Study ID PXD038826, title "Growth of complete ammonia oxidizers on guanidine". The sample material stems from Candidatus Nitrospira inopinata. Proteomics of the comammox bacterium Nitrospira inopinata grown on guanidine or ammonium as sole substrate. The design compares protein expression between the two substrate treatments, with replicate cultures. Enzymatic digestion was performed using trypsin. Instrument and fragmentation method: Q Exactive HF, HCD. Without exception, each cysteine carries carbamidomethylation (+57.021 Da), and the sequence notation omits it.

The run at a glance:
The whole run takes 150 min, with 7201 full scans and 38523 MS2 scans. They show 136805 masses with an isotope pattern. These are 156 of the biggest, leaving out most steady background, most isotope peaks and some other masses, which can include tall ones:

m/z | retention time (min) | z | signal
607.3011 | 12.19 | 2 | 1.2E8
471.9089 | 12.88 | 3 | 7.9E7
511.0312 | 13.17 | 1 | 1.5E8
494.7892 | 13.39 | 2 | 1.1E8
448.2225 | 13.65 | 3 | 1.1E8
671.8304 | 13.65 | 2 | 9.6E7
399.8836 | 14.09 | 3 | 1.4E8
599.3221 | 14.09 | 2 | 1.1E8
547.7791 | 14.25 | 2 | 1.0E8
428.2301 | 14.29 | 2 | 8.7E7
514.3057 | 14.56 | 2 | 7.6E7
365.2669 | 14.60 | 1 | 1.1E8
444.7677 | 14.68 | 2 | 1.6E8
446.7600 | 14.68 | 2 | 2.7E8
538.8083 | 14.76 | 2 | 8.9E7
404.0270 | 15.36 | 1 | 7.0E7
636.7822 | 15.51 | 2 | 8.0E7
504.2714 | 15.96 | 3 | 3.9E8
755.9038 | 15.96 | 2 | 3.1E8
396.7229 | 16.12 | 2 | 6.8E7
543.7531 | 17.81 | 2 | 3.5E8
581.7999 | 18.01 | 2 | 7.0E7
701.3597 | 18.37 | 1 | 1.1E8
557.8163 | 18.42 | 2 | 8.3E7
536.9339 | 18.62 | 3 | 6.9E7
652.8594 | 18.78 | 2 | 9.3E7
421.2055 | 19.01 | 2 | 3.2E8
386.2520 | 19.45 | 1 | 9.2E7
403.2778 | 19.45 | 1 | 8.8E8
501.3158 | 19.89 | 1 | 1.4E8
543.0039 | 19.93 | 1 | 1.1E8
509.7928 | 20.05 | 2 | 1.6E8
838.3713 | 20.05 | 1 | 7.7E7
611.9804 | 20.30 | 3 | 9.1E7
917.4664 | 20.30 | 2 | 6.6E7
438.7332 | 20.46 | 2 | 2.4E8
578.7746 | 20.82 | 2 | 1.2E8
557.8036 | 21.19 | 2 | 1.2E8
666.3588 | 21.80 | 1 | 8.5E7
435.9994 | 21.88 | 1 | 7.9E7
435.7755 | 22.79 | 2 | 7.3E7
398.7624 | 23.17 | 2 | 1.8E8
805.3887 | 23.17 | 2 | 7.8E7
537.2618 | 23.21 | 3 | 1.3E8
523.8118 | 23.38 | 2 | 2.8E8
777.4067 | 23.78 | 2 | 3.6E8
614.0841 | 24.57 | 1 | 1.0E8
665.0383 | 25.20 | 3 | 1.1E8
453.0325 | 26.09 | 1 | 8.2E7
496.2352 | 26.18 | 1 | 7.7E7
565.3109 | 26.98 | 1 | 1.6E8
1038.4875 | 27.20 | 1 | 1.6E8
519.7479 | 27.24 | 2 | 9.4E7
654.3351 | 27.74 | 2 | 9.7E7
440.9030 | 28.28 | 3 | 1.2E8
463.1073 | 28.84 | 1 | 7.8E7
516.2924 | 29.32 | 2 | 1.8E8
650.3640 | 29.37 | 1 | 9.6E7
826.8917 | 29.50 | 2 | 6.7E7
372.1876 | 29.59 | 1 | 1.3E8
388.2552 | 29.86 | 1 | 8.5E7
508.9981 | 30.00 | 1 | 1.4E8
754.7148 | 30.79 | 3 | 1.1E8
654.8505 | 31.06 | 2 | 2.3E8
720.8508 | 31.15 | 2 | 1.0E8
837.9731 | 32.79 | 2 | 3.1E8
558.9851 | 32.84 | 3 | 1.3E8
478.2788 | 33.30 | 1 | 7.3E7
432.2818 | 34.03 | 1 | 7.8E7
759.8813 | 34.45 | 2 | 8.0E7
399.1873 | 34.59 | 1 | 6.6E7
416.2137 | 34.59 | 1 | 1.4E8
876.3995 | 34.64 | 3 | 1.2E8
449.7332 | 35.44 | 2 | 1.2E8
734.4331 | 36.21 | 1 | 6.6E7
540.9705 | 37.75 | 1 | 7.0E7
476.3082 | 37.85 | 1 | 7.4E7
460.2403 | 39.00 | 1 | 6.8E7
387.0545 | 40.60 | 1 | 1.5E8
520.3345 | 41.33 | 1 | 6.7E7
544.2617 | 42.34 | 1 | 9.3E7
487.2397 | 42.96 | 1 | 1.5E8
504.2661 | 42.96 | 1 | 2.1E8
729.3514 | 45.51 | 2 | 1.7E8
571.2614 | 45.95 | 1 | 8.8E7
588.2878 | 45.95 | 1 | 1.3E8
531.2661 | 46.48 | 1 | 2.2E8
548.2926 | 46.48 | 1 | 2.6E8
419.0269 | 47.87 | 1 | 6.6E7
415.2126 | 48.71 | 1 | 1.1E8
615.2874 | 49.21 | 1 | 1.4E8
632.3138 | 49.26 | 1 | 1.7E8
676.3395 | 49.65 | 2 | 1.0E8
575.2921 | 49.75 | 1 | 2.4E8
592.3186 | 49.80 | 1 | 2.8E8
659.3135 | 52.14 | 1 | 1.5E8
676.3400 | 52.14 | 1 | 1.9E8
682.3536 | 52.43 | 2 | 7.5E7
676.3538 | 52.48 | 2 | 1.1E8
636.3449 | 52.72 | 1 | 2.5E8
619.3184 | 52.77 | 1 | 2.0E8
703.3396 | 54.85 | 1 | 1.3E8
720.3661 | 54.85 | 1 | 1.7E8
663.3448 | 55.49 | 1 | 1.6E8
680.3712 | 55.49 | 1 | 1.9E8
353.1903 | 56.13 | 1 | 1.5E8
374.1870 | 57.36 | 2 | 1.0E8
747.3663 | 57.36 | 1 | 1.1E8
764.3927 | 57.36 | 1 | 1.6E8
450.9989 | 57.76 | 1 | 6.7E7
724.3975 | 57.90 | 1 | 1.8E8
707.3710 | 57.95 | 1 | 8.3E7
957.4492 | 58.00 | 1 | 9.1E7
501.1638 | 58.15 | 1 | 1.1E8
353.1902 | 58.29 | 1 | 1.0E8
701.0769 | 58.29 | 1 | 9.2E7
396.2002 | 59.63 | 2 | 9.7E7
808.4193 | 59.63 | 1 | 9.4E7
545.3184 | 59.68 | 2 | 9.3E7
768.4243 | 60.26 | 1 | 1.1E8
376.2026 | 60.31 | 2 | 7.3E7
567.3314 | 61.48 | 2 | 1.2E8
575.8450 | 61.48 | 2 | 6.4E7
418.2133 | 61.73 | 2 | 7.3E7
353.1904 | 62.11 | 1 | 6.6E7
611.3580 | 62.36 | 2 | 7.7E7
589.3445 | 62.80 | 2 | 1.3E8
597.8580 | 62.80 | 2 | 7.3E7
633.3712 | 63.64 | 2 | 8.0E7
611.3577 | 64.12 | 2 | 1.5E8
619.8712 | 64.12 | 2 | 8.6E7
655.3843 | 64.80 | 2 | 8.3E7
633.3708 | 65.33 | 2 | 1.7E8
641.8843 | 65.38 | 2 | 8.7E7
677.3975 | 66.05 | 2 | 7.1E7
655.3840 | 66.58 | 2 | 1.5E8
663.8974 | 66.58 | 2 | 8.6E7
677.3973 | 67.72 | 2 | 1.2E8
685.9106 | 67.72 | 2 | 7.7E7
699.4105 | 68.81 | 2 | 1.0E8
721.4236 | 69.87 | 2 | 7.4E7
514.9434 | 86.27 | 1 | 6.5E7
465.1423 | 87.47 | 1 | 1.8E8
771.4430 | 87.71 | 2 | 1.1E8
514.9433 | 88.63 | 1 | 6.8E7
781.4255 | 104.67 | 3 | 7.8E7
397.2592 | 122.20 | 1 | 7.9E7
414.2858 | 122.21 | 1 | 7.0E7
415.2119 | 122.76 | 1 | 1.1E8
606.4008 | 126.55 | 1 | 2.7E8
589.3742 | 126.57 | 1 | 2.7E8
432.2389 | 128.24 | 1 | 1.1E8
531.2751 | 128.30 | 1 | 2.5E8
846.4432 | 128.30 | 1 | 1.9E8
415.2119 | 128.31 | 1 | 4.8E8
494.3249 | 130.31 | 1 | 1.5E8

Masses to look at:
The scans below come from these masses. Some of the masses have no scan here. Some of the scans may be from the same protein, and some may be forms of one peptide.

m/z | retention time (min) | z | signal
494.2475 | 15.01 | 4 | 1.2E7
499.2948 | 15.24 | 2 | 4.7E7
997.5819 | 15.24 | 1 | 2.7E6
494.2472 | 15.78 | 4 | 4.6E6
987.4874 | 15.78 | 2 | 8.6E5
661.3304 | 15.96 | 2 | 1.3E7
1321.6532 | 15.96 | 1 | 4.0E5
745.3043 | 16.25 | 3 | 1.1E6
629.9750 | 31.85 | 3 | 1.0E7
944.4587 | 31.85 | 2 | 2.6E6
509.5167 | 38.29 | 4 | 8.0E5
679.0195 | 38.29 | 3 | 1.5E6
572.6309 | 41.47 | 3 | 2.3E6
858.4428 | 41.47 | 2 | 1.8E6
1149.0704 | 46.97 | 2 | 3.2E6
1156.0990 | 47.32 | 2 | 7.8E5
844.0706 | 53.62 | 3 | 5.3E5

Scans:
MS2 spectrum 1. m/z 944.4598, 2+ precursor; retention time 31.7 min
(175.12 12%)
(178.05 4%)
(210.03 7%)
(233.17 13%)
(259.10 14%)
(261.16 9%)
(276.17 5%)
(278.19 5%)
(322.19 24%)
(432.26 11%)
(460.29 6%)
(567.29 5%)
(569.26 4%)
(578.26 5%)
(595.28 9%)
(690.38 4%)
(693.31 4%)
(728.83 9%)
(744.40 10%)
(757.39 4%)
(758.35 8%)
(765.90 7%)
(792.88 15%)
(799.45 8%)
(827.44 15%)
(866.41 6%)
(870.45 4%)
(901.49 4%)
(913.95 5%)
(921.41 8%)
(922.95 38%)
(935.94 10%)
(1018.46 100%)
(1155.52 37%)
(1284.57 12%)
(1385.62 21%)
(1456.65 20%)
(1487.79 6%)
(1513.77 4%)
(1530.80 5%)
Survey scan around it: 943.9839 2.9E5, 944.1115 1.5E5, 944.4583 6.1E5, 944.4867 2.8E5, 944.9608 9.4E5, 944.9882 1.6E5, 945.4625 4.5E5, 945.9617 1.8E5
Suggested sequence: [Carbamyl]-IFKATEHPYYSGEFR, 0.75 / IFK[Carbamyl]ATEHPYYSGEFR, 0.10 / something else, 0.15
Positional isomers that this scan does not fully resolve.
Protein: Uncharacterized protein (NITINOP_0616, A0A0S4KMK7, Candidatus Nitrospira)
Explained peaks under the best match:
m/z 175.12: y1
m/z 322.19: y2
m/z 595.28: y5
m/z 758.35: y6
m/z 921.41: y7
m/z 1018.46: y8
m/z 1155.52: y9
m/z 578.26: y9^2
m/z 1284.57: y10
m/z 1385.62: y11
m/z 693.31: y11^2
m/z 1456.65: y12
m/z 728.83: y12^2
m/z 792.88: y13^2
m/z 866.41: y14^2
m/z 432.26: b3
m/z 870.45: b7
m/z 569.26: y9-H2O^2
m/z 276.17: a2
m/z 935.94: parent-NH3^2

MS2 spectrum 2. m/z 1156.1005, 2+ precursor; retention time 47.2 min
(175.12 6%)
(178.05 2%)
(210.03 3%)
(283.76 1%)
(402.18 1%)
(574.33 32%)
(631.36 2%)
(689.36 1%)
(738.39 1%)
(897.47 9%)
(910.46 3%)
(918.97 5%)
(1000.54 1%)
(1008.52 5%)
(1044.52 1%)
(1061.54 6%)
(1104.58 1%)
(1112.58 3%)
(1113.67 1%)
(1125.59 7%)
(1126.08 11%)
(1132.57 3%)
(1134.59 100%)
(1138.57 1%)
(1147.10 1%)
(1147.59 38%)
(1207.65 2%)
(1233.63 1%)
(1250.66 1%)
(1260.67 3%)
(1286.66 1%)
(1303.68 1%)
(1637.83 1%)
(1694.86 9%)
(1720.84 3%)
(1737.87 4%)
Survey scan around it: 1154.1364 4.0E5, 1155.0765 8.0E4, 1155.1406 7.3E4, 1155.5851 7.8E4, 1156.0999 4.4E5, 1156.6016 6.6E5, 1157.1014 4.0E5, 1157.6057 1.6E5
Suggested sequence: IVFDRFTEK[Carbamyl]APFQDGGIATR, 0.40 / something else, 0.60
Protein: Uncharacterized protein (NITINOP_0616, A0A0S4KMK7, Candidatus Nitrospira), if the peptide is right
Explained peaks:
m/z 175.12: y1
m/z 574.33: y6
m/z 689.36: y7
m/z 1061.54: y10
m/z 1132.57: y11
m/z 1303.68: y12
m/z 918.97: y16^2
m/z 631.36: b5
m/z 1008.52: b8
m/z 1250.66: b10
m/z 1737.87: b14
m/z 1044.52: y10-NH3
m/z 1286.66: y12-NH3
m/z 910.46: y16-NH3^2
m/z 1233.63: b10-NH3
m/z 1720.84: b14-NH3
m/z 1147.59: parent-NH3^2

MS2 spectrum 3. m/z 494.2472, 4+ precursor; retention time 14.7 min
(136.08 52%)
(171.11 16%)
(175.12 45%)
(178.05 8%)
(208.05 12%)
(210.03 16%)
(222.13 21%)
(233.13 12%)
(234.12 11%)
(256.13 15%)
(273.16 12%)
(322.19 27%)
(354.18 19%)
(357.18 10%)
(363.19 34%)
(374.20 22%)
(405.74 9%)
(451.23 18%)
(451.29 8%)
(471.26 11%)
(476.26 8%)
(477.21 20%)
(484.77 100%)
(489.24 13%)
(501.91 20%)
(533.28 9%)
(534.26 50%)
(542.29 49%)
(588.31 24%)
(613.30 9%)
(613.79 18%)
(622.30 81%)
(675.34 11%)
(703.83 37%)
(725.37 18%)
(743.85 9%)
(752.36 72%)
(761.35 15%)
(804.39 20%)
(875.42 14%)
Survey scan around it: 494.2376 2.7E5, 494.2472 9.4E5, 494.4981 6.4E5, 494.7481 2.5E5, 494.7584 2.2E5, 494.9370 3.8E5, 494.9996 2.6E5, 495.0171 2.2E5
Suggested sequence: [Carbamyl]-TKTPPYCDGTHQTLRR, 0.70 / TK[Carbamyl]TPPYCDGTHQTLRR, 0.20
Positional isomers that this scan does not fully resolve.
Protein: Iron-binding zinc finger CDGSH type domain-containing protein (NITINOP_0170, A0A0S4KPR7, Candidatus Nitrospira)
Explained peaks under the best match:
m/z 175.12: y1
m/z 405.74: y6^2
m/z 484.77: y8^2
m/z 542.29: y9^2
m/z 622.30: y10^2
m/z 703.83: y11^2
m/z 752.36: y12^2
m/z 501.91: y12^3
m/z 534.26: y13^3
m/z 273.16: b2
m/z 374.20: b3
m/z 471.26: b4
m/z 477.21: b12^3
m/z 476.26: y8-NH3^2
m/z 533.28: y9-H2O^2
m/z 613.30: y10-H2O^2
m/z 613.79: y10-NH3^2
m/z 743.85: y12-NH3^2
m/z 256.13: b2-NH3
m/z 357.18: b3-NH3
m/z 136.08: immonium Y

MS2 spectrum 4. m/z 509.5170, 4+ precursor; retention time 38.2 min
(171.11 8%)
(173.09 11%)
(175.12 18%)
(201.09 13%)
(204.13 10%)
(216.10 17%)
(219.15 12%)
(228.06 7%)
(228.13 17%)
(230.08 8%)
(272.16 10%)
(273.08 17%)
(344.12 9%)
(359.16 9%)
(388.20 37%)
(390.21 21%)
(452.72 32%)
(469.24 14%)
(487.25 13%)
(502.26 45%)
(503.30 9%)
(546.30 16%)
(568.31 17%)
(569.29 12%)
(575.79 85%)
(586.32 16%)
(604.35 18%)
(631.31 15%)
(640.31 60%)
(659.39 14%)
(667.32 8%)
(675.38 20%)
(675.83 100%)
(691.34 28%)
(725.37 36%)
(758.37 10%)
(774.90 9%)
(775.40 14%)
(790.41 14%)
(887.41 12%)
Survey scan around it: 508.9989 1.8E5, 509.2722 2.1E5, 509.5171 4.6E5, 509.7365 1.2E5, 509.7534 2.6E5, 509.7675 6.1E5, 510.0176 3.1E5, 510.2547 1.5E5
Suggested sequence: TNTGLVVAEFVEGSHRYR, 0.99
Protein: Uncharacterized protein (NITINOP_0616, A0A0S4KMK7, Candidatus Nitrospira)
Explained peaks:
m/z 175.12: y1
m/z 775.40: y6
m/z 388.20: y6^2
m/z 452.72: y7^2
m/z 502.26: y8^2
m/z 575.79: y9^2
m/z 640.31: y10^2
m/z 675.83: y11^2
m/z 725.37: y12^2
m/z 774.90: y13^2
m/z 216.10: b2
m/z 487.25: b5
m/z 586.32: b6
m/z 758.37: y6-NH3
m/z 887.41: y7-NH3
m/z 631.31: y10-H2O^2
m/z 667.32: y11-NH3^2
m/z 469.24: b5-H2O
m/z 568.31: b6-H2O
m/z 569.29: b6-NH3
m/z 171.11: internal GL
m/z 173.09: internal AE-CO
m/z 201.09: internal AE
m/z 272.16: internal TGL

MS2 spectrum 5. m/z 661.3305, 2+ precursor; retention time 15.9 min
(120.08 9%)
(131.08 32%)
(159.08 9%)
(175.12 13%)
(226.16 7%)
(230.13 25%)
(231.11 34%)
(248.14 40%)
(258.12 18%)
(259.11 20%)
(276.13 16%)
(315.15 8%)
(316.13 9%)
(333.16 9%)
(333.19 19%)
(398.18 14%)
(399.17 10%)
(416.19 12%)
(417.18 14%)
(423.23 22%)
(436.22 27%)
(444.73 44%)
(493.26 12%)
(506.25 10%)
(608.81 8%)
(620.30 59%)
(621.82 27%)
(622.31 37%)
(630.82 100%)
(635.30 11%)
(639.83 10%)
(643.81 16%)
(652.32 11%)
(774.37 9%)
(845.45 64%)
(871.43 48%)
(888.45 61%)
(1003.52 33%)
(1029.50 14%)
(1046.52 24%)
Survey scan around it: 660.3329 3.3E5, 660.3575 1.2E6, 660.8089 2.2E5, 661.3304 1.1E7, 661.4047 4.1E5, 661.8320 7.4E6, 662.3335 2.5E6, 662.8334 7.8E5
Suggested sequence: QFGTPK[Carbamyl]GTEGTR, 0.90
Protein: Uncharacterized protein (NITINOP_0616, A0A0S4KMK7, Candidatus Nitrospira)
Explained peaks:
m/z 175.12: y1
m/z 333.19: y3
m/z 620.30: y6
m/z 888.45: y8
m/z 444.73: y8^2
m/z 1046.52: y10
m/z 276.13: b2
m/z 333.16: b3
m/z 774.37: y7-NH3
m/z 871.43: y8-NH3
m/z 436.22: y8-NH3^2
m/z 1029.50: y10-NH3
m/z 258.12: b2-H2O
m/z 259.11: b2-NH3
m/z 315.15: b3-H2O
m/z 316.13: b3-NH3
m/z 416.19: b4-H2O
m/z 417.18: b4-NH3
m/z 248.14: a2
m/z 652.32: parent-H2O^2
m/z 131.08: internal GT-CO
m/z 159.08: internal GT
m/z 120.08: immonium F

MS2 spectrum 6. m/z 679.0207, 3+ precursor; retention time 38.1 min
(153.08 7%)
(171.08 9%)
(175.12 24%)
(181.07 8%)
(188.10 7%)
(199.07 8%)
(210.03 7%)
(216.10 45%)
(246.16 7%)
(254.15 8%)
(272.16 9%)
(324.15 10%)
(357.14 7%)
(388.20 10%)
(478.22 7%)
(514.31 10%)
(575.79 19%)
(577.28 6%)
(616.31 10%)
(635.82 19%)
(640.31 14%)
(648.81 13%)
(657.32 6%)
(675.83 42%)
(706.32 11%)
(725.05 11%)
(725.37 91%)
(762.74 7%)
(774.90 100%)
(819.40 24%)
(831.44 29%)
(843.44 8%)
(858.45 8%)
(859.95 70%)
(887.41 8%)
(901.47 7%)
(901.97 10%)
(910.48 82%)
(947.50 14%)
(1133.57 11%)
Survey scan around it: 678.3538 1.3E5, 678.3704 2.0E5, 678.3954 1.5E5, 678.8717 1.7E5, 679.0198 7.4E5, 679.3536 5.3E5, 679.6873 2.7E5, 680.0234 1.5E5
Same neutral mass as scan 4, at another charge and at about the same time. Recurring here: scan 4's b2, y1, y6^2, y9^2, y10^2, y11^2, y12^2 and y13^2.
Suggested sequence: TNTGLVVAEFVEGSHRYR, 0.99
Protein: Uncharacterized protein (NITINOP_0616, A0A0S4KMK7, Candidatus Nitrospira)
Explained peaks:
m/z 175.12: y1
m/z 388.20: y6^2
m/z 575.79: y9^2
m/z 640.31: y10^2
m/z 675.83: y11^2
m/z 725.37: y12^2
m/z 774.90: y13^2
m/z 831.44: y14^2
m/z 859.95: y15^2
m/z 910.48: y16^2
m/z 216.10: b2
m/z 887.41: y7-NH3
m/z 901.47: y16-H2O^2
m/z 901.97: y16-NH3^2
m/z 199.07: b2-NH3
m/z 357.14: b4-NH3
m/z 188.10: a2
m/z 254.15: internal TGL-H2O
m/z 272.16: internal TGL

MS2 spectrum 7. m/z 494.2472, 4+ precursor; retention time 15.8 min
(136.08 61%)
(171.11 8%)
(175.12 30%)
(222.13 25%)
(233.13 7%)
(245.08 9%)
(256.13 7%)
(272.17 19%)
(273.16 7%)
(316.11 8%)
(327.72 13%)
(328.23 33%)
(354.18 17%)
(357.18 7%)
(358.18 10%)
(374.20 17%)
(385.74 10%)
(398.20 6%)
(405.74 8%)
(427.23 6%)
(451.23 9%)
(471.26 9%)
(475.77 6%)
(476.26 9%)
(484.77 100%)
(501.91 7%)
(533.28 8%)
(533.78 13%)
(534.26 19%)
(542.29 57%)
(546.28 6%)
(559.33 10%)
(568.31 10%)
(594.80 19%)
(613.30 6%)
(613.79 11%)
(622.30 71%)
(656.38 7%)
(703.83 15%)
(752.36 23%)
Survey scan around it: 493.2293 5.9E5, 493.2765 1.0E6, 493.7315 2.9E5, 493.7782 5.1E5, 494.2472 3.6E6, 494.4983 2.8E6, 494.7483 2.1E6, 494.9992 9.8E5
Suggested sequence: [Carbamyl]-TKTPPYCDGTHQTLRR, 0.75 / TK[Carbamyl]TPPYCDGTHQTLRR, 0.15
Positional isomers that this scan does not fully resolve.
Protein: Iron-binding zinc finger CDGSH type domain-containing protein (NITINOP_0170, A0A0S4KPR7, Candidatus Nitrospira)
Explained peaks under the best match:
m/z 175.12: y1
m/z 405.74: y6^2
m/z 484.77: y8^2
m/z 542.29: y9^2
m/z 622.30: y10^2
m/z 703.83: y11^2
m/z 752.36: y12^2
m/z 501.91: y12^3
m/z 534.26: y13^3
m/z 273.16: b2
m/z 374.20: b3
m/z 471.26: b4
m/z 568.31: b5
m/z 656.38: y5-NH3
m/z 475.77: y8-H2O^2
m/z 476.26: y8-NH3^2
m/z 533.28: y9-H2O^2
m/z 533.78: y9-NH3^2
m/z 613.30: y10-H2O^2
m/z 613.79: y10-NH3^2
m/z 256.13: b2-NH3
m/z 357.18: b3-NH3
m/z 358.18: internal PPY
m/z 136.08: immonium Y

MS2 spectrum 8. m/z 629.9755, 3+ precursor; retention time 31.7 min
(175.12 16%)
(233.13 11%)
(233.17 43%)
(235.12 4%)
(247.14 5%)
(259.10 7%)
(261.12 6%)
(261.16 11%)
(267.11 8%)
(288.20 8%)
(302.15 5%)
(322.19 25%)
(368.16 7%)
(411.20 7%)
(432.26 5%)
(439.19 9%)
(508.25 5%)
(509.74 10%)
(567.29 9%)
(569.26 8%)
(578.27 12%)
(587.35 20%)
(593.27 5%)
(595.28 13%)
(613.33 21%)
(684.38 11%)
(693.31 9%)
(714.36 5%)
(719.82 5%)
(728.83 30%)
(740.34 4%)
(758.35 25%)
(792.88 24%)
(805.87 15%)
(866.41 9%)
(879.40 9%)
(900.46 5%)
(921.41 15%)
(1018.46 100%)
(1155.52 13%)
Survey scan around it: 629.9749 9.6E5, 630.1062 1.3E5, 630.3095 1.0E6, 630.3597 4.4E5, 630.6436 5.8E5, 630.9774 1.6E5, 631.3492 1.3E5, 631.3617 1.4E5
Suggested sequence: [Carbamyl]-IFKATEHPYYSGEFR, 0.75 / IFK[Carbamyl]ATEHPYYSGEFR, 0.15
Positional isomers that this scan does not fully resolve.
Protein: Uncharacterized protein (NITINOP_0616, A0A0S4KMK7, Candidatus Nitrospira)
Explained peaks under the best match:
m/z 175.12: y1
m/z 322.19: y2
m/z 508.25: y4
m/z 595.28: y5
m/z 758.35: y6
m/z 921.41: y7
m/z 1018.46: y8
m/z 509.74: y8^2
m/z 1155.52: y9
m/z 578.27: y9^2
m/z 693.31: y11^2
m/z 728.83: y12^2
m/z 792.88: y13^2
m/z 866.41: y14^2
m/z 432.26: b3
m/z 740.34: y6-H2O
m/z 569.26: y9-H2O^2
m/z 719.82: y12-H2O^2
m/z 233.13: internal PY-CO
m/z 235.12: internal HP
m/z 261.12: internal PY
m/z 267.11: internal EH
m/z 368.16: internal TEH
m/z 439.19: internal ATEH

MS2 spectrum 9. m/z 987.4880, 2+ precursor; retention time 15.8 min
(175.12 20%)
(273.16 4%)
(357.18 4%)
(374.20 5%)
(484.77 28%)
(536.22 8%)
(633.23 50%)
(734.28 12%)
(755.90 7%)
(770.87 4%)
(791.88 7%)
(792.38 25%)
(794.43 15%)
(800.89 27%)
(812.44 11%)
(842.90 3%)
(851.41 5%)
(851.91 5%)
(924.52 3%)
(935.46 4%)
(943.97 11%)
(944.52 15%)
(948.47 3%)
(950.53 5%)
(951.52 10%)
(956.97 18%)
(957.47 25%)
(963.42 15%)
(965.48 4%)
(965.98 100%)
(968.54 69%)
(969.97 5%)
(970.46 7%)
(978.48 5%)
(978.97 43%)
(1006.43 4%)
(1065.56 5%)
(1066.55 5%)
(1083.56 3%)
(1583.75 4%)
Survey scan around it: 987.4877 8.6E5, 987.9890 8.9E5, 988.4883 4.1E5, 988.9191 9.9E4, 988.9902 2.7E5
Suggested sequence: TK[Carbamyl]TPPYCDGTHQTLRR, 0.20 / [Carbamyl]-TKTPPYCDGTHQTLRR, 0.20 / something else, 0.60
Positional isomers that this scan does not fully resolve.
Protein: Iron-binding zinc finger CDGSH type domain-containing protein (NITINOP_0170, A0A0S4KPR7, Candidatus Nitrospira), if the peptide is right
Explained peaks under the best match:
m/z 175.12: y1
m/z 968.54: y8
m/z 484.77: y8^2
m/z 1083.56: y9
m/z 800.89: y13^2
m/z 851.41: y14^2
m/z 273.16: b2
m/z 374.20: b3
m/z 1006.43: b8
m/z 950.53: y8-H2O
m/z 951.52: y8-NH3
m/z 1065.56: y9-H2O
m/z 1066.55: y9-NH3
m/z 1583.75: y13-NH3
m/z 791.88: y13-H2O^2
m/z 792.38: y13-NH3^2
m/z 842.90: y14-NH3^2
m/z 357.18: b3-NH3
m/z 978.48: parent-H2O^2
m/z 978.97: parent-NH3^2
m/z 633.23: internal PPYCD
m/z 851.91: y14^2 iso1

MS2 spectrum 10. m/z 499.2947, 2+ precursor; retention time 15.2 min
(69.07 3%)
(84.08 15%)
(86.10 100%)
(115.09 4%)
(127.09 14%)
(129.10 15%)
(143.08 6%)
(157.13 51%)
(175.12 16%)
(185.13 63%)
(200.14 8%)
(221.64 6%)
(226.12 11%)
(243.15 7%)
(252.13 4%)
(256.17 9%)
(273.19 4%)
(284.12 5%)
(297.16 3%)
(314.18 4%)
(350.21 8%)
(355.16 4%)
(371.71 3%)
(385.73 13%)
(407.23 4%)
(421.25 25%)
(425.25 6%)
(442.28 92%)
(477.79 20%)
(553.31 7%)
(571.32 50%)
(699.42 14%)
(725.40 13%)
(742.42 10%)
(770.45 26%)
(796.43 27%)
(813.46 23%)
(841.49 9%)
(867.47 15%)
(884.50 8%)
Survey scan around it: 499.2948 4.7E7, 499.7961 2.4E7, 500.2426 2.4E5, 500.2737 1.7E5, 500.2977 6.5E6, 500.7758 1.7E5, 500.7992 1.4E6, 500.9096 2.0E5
Suggested sequence: IAAK[Carbamyl]EPAVR, 0.90
Protein: Iron-binding zinc finger CDGSH type domain-containing protein (NITINOP_0170, A0A0S4KPR7, Candidatus Nitrospira)
Explained peaks:
m/z 175.12: y1
m/z 442.28: y4
m/z 221.64: y4^2
m/z 571.32: y5
m/z 742.42: y6
m/z 371.71: y6^2
m/z 813.46: y7
m/z 407.23: y7^2
m/z 884.50: y8
m/z 185.13: b2
m/z 256.17: b3
m/z 425.25: y4-NH3
m/z 553.31: y5-H2O
m/z 725.40: y6-NH3
m/z 796.43: y7-NH3
m/z 867.47: y8-NH3
m/z 157.13: a2
m/z 115.09: internal AA-CO
m/z 143.08: internal AA
m/z 243.15: internal AK[Carbamyl]
m/z 314.18: internal AAK[Carbamyl]
m/z 86.10: immonium L/I

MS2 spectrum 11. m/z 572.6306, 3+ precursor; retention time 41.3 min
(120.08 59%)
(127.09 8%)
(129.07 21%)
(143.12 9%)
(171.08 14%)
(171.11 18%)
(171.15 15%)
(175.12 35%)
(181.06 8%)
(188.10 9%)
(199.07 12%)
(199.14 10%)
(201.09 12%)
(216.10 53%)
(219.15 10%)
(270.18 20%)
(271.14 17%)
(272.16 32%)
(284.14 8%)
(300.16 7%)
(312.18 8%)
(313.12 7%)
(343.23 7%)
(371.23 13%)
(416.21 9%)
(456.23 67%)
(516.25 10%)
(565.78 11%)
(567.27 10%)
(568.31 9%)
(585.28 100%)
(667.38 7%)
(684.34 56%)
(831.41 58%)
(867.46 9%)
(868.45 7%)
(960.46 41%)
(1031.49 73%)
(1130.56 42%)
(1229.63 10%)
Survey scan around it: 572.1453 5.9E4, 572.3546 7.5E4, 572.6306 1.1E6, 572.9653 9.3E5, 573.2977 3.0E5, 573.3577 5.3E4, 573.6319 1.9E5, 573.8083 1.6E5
Against scan 4, the neutral mass is about 319.17 Da lighter. Shared peaks include scan 4's b2 and y1. Shifted by that mass, divided by the ion's charge: scan 4's y6 to 456.23 (y4 here), y9^2 to 416.21 (y7^2 here), y11^2 to 516.25 (y9^2 here), y12^2 to 565.78 (y10^2 here).
Suggested sequence: TNTGLVVAEFVEGSHR, 0.99
Protein: Uncharacterized protein (NITINOP_0616, A0A0S4KMK7, Candidatus Nitrospira)
Explained peaks:
m/z 175.12: y1
m/z 312.18: y2
m/z 456.23: y4
m/z 585.28: y5
m/z 684.34: y6
m/z 831.41: y7
m/z 416.21: y7^2
m/z 960.46: y8
m/z 1031.49: y9
m/z 516.25: y9^2
m/z 1130.56: y10
m/z 565.78: y10^2
m/z 1229.63: y11
m/z 216.10: b2
m/z 567.27: y5-H2O
m/z 284.14: y5-H2O^2
m/z 199.07: b2-NH3
m/z 568.31: b6-H2O
m/z 667.38: b7-H2O
m/z 867.46: b9-H2O
m/z 868.45: b9-NH3
m/z 188.10: a2
m/z 143.12: internal GL-CO
m/z 171.11: internal GL
m/z 171.15: internal VV-CO
m/z 199.14: internal VV
m/z 201.09: internal AE
m/z 270.18: internal GLV
m/z 272.16: internal TGL
m/z 300.16: internal VAE
m/z 371.23: internal TGLV
m/z 120.08: immonium F

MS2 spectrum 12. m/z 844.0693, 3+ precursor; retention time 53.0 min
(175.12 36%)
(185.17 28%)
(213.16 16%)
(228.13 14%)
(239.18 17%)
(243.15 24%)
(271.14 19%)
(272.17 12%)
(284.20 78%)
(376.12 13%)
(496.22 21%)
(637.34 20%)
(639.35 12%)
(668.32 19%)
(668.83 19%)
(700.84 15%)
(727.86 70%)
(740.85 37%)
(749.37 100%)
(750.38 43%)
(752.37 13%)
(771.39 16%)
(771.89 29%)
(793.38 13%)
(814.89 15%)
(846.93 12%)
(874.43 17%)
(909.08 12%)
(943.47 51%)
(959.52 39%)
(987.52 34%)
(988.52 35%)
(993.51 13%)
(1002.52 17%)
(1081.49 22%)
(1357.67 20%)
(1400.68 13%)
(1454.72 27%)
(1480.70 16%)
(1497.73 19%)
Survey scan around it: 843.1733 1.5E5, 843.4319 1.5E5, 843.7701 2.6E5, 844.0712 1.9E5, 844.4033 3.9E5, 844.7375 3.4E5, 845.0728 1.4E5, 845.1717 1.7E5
Suggested sequence: AVLVGSMEDMPPWDHLDYAGK[Carbamyl]R, 0.35 / something else, 0.65
Protein: Uncharacterized protein (NITINOP_0616, A0A0S4KMK7, Candidatus Nitrospira), if the peptide is right
Explained peaks:
m/z 175.12: y1
m/z 637.34: y5
m/z 752.37: y6
m/z 1002.52: y8
m/z 1400.68: y11
m/z 700.84: y11^2
m/z 1497.73: y12
m/z 749.37: y12^2
m/z 814.89: y13^2
m/z 284.20: b3
m/z 1480.70: y12-NH3
m/z 740.85: y12-NH3^2
m/z 376.12: internal MED
m/z 496.22: internal PPWD

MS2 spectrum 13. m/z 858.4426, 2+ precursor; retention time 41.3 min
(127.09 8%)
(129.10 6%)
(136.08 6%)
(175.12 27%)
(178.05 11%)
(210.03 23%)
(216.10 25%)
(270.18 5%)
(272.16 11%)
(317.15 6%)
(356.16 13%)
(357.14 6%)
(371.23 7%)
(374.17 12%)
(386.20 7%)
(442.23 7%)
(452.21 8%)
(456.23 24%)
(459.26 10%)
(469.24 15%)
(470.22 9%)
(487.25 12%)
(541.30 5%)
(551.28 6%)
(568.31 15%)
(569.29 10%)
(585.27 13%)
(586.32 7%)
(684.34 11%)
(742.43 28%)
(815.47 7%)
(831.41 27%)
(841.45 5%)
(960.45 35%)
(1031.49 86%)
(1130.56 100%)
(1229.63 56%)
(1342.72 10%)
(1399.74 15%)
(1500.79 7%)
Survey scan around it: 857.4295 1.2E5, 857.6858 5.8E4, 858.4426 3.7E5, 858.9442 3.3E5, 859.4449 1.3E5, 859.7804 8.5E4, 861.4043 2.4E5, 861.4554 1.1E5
Same neutral mass as scan 11, in a different charge state and at about the same time. The peaks in common include that scan's y4, y5, y6, y7, y8, y9, y10 and y11.
Suggested sequence: TNTGLVVAEFVEGSHR, 0.99
Protein: Uncharacterized protein (NITINOP_0616, A0A0S4KMK7, Candidatus Nitrospira)
Explained peaks:
m/z 175.12: y1
m/z 456.23: y4
m/z 585.27: y5
m/z 684.34: y6
m/z 831.41: y7
m/z 960.45: y8
m/z 1031.49: y9
m/z 1130.56: y10
m/z 1229.63: y11
m/z 1342.72: y12
m/z 1399.74: y13
m/z 1500.79: y14
m/z 216.10: b2
m/z 317.15: b3
m/z 374.17: b4
m/z 487.25: b5
m/z 586.32: b6
m/z 356.16: b4-H2O
m/z 357.14: b4-NH3
m/z 469.24: b5-H2O
m/z 470.22: b5-NH3
m/z 568.31: b6-H2O
m/z 569.29: b6-NH3
m/z 459.26: a5
m/z 270.18: internal GLV
m/z 272.16: internal TGL
m/z 371.23: internal TGLV
m/z 386.20: internal NTGL

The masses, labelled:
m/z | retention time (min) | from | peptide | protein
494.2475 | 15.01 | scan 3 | [Carbamyl]-TKTPPYCDGTHQTLRR (site uncertain) | Iron-binding zinc finger CDGSH type domain-containing protein (A0A0S4KPR7)
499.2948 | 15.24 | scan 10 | IAAK[Carbamyl]EPAVR | Iron-binding zinc finger CDGSH type domain-containing protein (A0A0S4KPR7)
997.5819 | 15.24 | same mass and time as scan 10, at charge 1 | IAAK[Carbamyl]EPAVR | Iron-binding zinc finger CDGSH type domain-containing protein (A0A0S4KPR7)
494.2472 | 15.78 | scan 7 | [Carbamyl]-TKTPPYCDGTHQTLRR (site uncertain) | Iron-binding zinc finger CDGSH type domain-containing protein (A0A0S4KPR7)
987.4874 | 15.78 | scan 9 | TK[Carbamyl]TPPYCDGTHQTLRR (only a guess) | Iron-binding zinc finger CDGSH type domain-containing protein (A0A0S4KPR7), if the peptide is right
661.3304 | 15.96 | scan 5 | QFGTPK[Carbamyl]GTEGTR | Uncharacterized protein (A0A0S4KMK7)
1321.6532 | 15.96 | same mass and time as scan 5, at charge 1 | QFGTPK[Carbamyl]GTEGTR | Uncharacterized protein (A0A0S4KMK7)
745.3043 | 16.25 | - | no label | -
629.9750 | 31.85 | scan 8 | [Carbamyl]-IFKATEHPYYSGEFR (site uncertain) | Uncharacterized protein (A0A0S4KMK7)
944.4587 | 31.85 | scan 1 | [Carbamyl]-IFKATEHPYYSGEFR (site uncertain) | Uncharacterized protein (A0A0S4KMK7)
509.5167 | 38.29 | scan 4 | TNTGLVVAEFVEGSHRYR | Uncharacterized protein (A0A0S4KMK7)
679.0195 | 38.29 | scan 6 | TNTGLVVAEFVEGSHRYR | Uncharacterized protein (A0A0S4KMK7)
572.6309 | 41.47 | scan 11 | TNTGLVVAEFVEGSHR | Uncharacterized protein (A0A0S4KMK7)
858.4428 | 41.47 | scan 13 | TNTGLVVAEFVEGSHR | Uncharacterized protein (A0A0S4KMK7)
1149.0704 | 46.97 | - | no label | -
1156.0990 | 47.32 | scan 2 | IVFDRFTEK[Carbamyl]APFQDGGIATR (only a guess) | Uncharacterized protein (A0A0S4KMK7), if the peptide is right
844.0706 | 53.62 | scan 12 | AVLVGSMEDMPPWDHLDYAGK[Carbamyl]R (only a guess) | Uncharacterized protein (A0A0S4KMK7), if the peptide is right

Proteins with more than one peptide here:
- Scans 1, 4, 5, 6, 8, 11 and 13: 4 peptides of Uncharacterized protein (NITINOP_0616, A0A0S4KMK7, Candidatus Nitrospira). These scans cover residues 35-61 and 104-121 of its 250 residues. Scans 2 and 12 may belong here too.
- Scans 3, 7 and 10: 2 peptides of Iron-binding zinc finger CDGSH type domain-containing protein (NITINOP_0170, A0A0S4KPR7, Candidatus Nitrospira). These scans cover residues 6-14 and 65-80 of its 83 residues. Scan 9 may belong here too.